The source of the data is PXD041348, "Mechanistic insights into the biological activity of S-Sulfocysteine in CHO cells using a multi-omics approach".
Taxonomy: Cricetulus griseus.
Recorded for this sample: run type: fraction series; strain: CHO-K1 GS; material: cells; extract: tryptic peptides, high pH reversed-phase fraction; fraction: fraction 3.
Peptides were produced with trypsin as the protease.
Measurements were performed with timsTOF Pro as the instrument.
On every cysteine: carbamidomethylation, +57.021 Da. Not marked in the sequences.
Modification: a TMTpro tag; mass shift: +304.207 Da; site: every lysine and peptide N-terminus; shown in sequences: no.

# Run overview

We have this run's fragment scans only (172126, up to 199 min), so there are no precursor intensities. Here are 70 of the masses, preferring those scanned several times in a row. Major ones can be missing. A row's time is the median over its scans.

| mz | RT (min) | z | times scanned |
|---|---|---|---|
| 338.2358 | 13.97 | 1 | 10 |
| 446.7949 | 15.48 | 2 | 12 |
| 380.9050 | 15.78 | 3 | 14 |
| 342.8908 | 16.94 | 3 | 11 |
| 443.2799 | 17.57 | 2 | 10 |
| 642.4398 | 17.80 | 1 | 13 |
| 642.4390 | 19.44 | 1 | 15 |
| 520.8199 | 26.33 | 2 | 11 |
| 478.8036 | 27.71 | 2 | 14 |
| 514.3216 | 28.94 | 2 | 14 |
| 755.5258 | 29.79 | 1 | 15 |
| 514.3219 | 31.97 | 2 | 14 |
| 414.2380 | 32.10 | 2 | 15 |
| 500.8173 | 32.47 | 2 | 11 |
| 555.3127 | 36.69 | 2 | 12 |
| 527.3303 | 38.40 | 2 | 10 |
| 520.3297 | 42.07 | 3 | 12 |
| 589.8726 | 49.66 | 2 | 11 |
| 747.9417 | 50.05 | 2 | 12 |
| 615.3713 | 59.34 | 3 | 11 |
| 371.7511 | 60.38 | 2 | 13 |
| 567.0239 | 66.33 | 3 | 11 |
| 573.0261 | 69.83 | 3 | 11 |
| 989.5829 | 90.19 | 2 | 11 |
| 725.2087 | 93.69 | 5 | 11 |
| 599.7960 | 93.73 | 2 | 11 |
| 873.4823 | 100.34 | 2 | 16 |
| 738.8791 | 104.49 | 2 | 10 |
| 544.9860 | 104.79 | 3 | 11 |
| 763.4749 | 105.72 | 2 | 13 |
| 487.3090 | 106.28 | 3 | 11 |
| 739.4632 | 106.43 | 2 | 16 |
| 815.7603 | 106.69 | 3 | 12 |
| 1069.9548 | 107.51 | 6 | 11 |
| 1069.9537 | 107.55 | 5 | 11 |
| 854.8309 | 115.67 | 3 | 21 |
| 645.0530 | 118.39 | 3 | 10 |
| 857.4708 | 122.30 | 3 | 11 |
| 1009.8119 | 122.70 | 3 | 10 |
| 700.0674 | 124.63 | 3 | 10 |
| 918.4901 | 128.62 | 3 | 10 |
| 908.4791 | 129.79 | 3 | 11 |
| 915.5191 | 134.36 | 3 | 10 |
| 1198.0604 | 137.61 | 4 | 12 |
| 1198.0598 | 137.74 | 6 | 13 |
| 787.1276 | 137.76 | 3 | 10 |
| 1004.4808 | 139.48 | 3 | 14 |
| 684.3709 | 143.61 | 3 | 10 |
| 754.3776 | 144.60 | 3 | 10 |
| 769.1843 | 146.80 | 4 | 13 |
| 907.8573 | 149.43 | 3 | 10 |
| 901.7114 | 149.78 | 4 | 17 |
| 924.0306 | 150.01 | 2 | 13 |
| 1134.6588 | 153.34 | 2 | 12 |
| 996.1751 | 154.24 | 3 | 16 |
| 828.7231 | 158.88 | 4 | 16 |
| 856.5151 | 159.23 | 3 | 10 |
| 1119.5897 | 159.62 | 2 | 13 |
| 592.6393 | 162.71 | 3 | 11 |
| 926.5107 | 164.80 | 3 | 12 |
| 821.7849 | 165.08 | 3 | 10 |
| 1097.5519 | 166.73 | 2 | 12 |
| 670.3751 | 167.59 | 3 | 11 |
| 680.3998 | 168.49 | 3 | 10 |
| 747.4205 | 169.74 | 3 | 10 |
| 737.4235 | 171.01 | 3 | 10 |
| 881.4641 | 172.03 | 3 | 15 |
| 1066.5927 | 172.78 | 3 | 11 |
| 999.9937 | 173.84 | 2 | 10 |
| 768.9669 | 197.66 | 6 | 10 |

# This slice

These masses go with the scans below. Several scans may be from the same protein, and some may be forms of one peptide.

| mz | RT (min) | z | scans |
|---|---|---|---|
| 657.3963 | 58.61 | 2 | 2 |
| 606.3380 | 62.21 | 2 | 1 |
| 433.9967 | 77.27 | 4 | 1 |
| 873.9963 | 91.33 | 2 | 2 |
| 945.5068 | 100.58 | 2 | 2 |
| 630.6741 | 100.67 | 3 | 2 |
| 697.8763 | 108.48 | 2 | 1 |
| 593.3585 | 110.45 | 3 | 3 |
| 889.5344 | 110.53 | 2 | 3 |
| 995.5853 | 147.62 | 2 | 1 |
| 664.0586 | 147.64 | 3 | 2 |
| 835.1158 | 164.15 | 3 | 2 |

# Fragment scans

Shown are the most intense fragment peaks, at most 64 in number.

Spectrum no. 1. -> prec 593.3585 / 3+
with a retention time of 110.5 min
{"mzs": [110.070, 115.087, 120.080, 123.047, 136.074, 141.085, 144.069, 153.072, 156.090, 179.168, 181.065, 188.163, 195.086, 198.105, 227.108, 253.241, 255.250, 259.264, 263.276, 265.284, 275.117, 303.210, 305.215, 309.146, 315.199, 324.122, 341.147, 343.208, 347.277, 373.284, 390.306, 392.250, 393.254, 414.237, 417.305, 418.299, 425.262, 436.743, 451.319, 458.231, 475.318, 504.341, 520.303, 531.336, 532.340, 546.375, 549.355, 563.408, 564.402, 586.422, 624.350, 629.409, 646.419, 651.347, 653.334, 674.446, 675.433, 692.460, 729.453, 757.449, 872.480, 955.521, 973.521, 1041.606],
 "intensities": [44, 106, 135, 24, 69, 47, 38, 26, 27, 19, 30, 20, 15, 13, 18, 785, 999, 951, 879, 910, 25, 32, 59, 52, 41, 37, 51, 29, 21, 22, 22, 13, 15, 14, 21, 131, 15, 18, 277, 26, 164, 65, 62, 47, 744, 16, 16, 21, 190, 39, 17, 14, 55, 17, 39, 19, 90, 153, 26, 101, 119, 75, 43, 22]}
What each peak is: 451.319 y1, 564.402 y2, 692.460 y3, 418.299 b1, 475.318 b2, 532.340 b3, 757.449 b5, 872.480 b6, 973.521 b7, 674.446 y3-H2O, 675.433 y3-NH3, 955.521 b7-H2O, 390.306 a1, 504.341 a3, 729.453 a5, 341.147 int. PQD, 305.215 whole tag
Sequence: LGGPQDTLQLK [0.99]

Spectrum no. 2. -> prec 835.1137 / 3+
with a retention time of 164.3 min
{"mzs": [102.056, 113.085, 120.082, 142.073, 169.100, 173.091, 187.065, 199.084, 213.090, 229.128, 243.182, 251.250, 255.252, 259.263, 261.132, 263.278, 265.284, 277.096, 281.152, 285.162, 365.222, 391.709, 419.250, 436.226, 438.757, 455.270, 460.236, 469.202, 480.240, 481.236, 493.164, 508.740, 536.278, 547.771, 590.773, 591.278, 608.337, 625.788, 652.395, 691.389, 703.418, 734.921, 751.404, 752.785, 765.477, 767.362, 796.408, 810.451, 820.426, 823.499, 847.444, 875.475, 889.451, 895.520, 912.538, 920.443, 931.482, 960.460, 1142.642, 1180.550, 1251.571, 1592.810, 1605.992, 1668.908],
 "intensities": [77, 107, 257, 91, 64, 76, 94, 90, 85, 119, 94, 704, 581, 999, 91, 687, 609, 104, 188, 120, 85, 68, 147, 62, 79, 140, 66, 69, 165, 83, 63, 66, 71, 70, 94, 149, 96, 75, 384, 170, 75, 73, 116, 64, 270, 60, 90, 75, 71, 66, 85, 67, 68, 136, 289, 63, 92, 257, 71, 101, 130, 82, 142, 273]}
What each peak is: 652.395 y3, 765.477 y4, 912.538 y5, 691.389 b4, 820.426 b5, 1180.550 b8, 1251.571 b9, 895.520 y5-NH3, 120.082 imm(F)
Sequence: SGLEECAEALNLFLSNK [0.90]

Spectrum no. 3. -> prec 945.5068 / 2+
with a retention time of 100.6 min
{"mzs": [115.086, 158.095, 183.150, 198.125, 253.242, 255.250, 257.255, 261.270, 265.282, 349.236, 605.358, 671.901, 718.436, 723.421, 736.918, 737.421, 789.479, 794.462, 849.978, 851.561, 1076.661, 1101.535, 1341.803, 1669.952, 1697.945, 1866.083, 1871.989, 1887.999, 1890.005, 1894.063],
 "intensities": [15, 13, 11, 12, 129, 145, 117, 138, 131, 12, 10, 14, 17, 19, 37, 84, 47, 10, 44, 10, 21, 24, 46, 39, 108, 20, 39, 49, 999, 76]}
What each peak is: 1101.535 y11, 605.358 b3, 718.436 b4, 789.479 b5, 158.095 y1-NH3, 1890.005 precursor
Sequence: VNSLAPGPISGTEGMR [0.60]

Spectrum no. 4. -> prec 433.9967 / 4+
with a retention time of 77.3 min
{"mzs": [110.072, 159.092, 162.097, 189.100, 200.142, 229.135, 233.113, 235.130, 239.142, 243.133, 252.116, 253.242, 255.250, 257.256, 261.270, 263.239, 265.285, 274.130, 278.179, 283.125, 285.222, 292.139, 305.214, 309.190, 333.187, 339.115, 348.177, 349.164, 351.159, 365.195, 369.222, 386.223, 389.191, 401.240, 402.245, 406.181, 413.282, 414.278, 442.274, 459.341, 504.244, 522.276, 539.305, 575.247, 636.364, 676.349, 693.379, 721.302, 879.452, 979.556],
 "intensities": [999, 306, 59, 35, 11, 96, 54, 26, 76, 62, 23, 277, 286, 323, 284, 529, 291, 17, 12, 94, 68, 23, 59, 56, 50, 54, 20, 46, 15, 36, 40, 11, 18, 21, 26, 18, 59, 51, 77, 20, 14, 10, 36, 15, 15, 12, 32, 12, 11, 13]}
What each peak is: 402.245 y3, 539.305 y4, 636.364 y5, 693.379 y6, 879.452 y7, 442.274 b1, 278.179 b2++, 522.276 y4-NH3, 676.349 y6-NH3, 414.278 a1, 292.139 int. GPH, 349.164 int. PHN, 365.195 int. HNI, 406.181 int. GPHN, 110.072 imm(H), 159.092 imm(W), 305.214 whole tag
Sequence: HLAVEWGPHNIR [0.99]

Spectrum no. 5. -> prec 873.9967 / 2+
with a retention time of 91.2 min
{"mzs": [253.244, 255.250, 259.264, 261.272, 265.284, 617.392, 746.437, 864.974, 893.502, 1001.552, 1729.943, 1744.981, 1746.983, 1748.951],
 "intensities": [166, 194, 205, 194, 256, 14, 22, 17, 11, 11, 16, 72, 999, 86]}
What each peak is: 1001.552 y7, 617.392 b3, 746.437 b4, 893.502 b5, 1746.983 precursor
Sequence: QLAEFGSTSAK [0.90]

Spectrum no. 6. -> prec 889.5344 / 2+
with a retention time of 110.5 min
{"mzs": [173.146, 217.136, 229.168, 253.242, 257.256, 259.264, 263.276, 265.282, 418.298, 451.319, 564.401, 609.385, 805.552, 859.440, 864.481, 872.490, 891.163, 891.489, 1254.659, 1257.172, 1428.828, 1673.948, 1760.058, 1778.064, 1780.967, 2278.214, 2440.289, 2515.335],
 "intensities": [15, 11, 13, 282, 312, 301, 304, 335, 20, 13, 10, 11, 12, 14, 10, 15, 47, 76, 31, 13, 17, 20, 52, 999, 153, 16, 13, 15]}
The same neutral mass as scan 1, at another charge and at about the same time. Recurring here: scan 1's b1, b6, y1 and y2.
What each peak is: 451.319 y1, 564.401 y2, 805.552 y4, 418.298 b1, 872.490 b6, 1778.064 precursor
Sequence: LGGPQDTLQLK [0.90]
Likely also present: SPFEVYVDKSQGDASK (3+), giving 609.385 y3, 864.481 b5, 1428.828 y8, 1673.948 b9, 2278.214 y15

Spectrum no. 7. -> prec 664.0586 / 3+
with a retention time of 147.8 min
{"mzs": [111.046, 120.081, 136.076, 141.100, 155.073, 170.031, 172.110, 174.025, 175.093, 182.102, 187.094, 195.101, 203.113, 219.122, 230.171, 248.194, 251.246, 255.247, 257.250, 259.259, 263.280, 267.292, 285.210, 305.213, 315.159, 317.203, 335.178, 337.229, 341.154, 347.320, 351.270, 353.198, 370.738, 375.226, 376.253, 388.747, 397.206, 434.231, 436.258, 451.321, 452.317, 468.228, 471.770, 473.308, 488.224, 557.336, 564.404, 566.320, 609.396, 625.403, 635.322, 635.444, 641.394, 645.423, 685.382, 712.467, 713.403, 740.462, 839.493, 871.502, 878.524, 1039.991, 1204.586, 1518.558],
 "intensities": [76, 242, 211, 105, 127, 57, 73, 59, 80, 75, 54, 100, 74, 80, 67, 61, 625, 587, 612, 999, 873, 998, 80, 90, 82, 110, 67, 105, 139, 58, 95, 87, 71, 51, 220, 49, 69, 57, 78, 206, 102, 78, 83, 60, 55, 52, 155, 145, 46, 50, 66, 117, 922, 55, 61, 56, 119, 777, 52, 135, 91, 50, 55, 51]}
What each peak is: 451.321 y1, 564.404 y2, 635.444 y3, 878.524 y5, 376.253 b1, 473.308 b2, 641.394 b4, 740.462 b5, 871.502 b6, 712.467 a5, 305.213 whole tag
Sequence: APPAVMAAVDQALK [0.99]

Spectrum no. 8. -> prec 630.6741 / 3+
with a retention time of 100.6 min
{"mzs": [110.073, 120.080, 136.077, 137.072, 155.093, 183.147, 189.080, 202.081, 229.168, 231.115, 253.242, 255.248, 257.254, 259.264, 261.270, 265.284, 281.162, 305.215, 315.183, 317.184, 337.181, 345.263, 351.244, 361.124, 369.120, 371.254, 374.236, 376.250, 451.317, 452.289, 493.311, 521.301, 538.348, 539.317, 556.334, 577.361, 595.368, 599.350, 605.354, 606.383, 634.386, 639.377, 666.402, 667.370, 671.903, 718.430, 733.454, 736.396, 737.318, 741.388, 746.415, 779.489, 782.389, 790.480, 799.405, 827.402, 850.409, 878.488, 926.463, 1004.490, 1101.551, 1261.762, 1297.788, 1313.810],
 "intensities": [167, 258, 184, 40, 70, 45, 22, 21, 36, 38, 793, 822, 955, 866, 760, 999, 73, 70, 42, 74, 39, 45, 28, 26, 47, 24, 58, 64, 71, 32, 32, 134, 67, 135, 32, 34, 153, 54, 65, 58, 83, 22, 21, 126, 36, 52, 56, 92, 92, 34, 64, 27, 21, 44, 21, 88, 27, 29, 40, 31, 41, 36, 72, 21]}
What each peak is: 737.318 y7, 850.409 y8, 1004.490 y10, 1101.551 y11, 605.354 b3, 718.430 b4, 577.361 a3, 305.215 whole tag
Sequence: VNSLAPGPISGTEGMR [0.70] / FFFHEPQDSK [0.05]
Another sequence also explains some of the peaks.

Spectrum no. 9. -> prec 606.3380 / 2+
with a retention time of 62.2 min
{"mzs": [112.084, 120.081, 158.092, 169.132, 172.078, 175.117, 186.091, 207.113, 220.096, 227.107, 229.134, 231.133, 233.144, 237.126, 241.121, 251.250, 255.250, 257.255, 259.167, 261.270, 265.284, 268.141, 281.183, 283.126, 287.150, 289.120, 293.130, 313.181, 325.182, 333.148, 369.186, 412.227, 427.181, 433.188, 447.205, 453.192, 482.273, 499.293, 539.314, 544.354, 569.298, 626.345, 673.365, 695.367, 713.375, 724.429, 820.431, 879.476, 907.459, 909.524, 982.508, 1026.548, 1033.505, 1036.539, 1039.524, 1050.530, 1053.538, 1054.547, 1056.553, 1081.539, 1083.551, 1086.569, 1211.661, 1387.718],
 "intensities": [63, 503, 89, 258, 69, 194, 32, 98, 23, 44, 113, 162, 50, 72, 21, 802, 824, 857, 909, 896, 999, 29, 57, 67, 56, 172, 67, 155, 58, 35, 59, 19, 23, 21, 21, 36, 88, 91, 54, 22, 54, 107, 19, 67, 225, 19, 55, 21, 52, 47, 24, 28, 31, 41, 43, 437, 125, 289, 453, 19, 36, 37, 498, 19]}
What each peak is: 175.117 y1, 499.293 y4, 673.365 y6, 820.431 y7, 539.314 b2, 626.345 b3, 713.375 b4, 158.092 y1-NH3, 482.273 y4-NH3, 569.298 y5-NH3, 695.367 b4-H2O, 1211.661 precursor, 120.081 imm(F)
Sequence: SFSSPVQR [0.75]

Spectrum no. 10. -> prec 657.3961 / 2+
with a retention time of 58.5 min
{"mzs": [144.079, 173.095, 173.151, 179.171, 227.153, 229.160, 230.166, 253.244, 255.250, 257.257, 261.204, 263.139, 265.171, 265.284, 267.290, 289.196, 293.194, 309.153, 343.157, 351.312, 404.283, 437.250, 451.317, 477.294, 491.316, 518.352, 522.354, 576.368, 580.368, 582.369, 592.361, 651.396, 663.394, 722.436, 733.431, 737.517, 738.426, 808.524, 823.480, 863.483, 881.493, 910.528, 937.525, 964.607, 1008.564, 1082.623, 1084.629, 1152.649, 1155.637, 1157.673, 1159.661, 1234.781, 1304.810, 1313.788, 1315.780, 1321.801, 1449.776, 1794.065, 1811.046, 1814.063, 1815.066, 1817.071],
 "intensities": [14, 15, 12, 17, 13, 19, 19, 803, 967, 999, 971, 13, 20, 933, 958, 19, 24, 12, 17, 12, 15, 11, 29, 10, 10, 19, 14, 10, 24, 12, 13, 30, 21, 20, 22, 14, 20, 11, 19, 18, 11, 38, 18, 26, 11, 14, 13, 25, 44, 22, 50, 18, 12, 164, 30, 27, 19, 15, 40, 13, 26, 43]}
What each peak is: 451.317 y1, 580.368 y2, 651.396 y3, 722.436 y4, 823.480 y5, 910.528 y6, 404.283 b1, 491.316 b2, 592.361 b3, 663.394 b4, 863.483 b6, 1313.788 precursor
Sequence: VSTAAEK [0.90]

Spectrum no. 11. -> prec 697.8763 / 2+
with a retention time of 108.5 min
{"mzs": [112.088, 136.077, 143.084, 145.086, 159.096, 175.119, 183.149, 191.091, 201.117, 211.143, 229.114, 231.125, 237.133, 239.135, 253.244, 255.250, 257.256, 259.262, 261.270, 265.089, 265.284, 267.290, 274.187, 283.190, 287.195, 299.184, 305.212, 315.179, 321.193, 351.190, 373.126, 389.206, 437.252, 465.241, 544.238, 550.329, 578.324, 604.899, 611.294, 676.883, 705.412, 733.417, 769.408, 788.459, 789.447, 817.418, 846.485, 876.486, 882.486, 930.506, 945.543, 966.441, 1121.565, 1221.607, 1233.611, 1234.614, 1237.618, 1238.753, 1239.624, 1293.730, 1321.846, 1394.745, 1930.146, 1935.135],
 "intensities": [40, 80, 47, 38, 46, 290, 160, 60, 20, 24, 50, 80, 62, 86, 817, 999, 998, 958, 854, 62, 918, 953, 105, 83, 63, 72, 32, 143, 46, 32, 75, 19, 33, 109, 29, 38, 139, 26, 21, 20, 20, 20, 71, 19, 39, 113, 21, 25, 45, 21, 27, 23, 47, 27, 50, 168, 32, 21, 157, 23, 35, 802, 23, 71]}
What each peak is: 175.119 y1, 274.187 y2, 817.418 y7, 930.506 y8, 465.241 b1, 578.324 b2, 788.459 b4, 1121.565 b7, 437.252 a1, 550.329 a2, 1394.745 precursor, 112.088 imm(R-NH3), 305.212 whole tag
Sequence: CLPLSMDVR [0.90]

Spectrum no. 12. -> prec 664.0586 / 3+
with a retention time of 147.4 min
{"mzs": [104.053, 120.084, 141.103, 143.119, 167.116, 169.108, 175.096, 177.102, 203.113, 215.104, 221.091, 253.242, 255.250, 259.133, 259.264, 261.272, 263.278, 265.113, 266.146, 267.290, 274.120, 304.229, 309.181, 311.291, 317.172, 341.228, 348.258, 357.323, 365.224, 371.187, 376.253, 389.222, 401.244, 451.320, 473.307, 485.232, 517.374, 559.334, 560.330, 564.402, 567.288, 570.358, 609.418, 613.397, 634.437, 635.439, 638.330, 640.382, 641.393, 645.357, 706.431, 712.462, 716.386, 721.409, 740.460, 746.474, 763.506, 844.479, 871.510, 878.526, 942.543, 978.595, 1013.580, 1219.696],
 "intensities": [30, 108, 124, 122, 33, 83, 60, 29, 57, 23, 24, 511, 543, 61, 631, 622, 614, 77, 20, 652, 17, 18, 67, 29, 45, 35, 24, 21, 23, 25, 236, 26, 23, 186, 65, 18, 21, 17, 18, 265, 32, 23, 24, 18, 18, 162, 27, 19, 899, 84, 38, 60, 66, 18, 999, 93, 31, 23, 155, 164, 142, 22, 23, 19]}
Same precursor as scan 7 and at about the same time. The peaks in common include scan 7's b2, b4, b5, b6, y1, y2, y3 and y5.
What each peak is: 451.320 y1, 564.402 y2, 635.439 y3, 763.506 y4, 878.526 y5, 560.330 y8++, 376.253 b1, 473.307 b2, 570.358 b3, 641.393 b4, 740.460 b5, 871.510 b6, 942.543 b7, 1013.580 b8, 746.474 y4-NH3, 348.258 a1, 613.397 a4, 215.104 int. VD, 274.120 int. MAA, 104.053 imm(M)
Sequence: APPAVMAAVDQALK [0.99]

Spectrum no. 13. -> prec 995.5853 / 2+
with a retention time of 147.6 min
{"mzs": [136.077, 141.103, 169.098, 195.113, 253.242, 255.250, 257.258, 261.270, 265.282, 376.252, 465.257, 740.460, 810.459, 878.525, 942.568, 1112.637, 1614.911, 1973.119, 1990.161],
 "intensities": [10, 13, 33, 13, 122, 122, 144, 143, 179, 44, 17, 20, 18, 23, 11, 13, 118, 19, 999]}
The same neutral mass as scan 7, in a different charge state and at about the same time. Shared peaks include scan 7's b1, b5 and y5.
What each peak is: 878.525 y5, 1614.911 y13, 376.252 b1, 740.460 b5, 1112.637 b9, 1990.161 precursor
Sequence: APPAVMAAVDQALK [0.60]

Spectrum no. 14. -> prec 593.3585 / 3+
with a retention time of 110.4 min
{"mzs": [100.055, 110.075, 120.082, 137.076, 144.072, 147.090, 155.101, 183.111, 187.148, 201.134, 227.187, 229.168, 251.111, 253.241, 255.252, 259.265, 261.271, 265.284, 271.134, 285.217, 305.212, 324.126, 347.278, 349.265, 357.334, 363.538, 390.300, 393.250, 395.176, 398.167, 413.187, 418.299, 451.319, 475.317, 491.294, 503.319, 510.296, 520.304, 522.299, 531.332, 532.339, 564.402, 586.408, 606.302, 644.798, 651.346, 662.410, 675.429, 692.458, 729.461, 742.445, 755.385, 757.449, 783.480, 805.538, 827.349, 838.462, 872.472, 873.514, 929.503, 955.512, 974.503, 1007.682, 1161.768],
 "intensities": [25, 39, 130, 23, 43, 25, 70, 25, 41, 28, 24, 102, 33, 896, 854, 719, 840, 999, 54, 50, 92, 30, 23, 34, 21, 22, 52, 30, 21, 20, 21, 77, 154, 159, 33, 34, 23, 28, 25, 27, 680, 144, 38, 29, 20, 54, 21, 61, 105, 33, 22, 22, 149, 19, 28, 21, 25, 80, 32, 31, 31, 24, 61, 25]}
The same precursor as scan 1 and at about the same time. Shared peaks include scan 1's b1, b2, b3, b5, b6, y1, y2 and y3.
What each peak is: 451.319 y1, 564.402 y2, 692.458 y3, 805.538 y4, 418.299 b1, 475.317 b2, 532.339 b3, 757.449 b5, 872.472 b6, 675.429 y3-NH3, 955.512 b7-H2O, 390.300 a1, 398.167 int. GPQD, 305.212 whole tag
Sequence: LGGPQDTLQLK [0.99]

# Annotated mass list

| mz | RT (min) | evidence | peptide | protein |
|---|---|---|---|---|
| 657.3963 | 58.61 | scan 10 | VSTAAEK | Decr2 |
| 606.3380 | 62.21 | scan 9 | SFSSPVQR (uncertain) | Decr2, if the peptide is right |
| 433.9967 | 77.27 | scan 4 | HLAVEWGPHNIR | Decr2 |
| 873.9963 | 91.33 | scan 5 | QLAEFGSTSAK | Decr2 |
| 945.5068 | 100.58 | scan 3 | VNSLAPGPISGTEGMR (uncertain) | Decr2, if the peptide is right |
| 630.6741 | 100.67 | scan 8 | VNSLAPGPISGTEGMR (uncertain) | Decr2, if the peptide is right |
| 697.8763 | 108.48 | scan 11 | CLPLSMDVR | Decr2 |
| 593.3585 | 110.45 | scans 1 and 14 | LGGPQDTLQLK | Decr2 |
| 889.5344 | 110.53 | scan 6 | LGGPQDTLQLK | Decr2 |
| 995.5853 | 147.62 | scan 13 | APPAVMAAVDQALK (uncertain) | Decr2, if the peptide is right |
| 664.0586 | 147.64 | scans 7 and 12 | APPAVMAAVDQALK | Decr2 |
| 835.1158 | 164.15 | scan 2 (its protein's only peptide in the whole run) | SGLEECAEALNLFLSNK | Ttc39b (rests on one peptide) |

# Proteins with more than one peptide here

- Scans 1, 4, 5, 6, 7, 10, 11, 12 and 14: 6 peptides of Peroxisomal 2,4-dienoyl-CoA reductase [(3E)-enoyl-CoA-producing] (Decr2, A0A9J7KBN5). These scans cover residues 103-109, 118-140, 229-240, 258-268 and 319-329 of its 330 residues. Scans 3, 8, 9 and 13 may belong here too.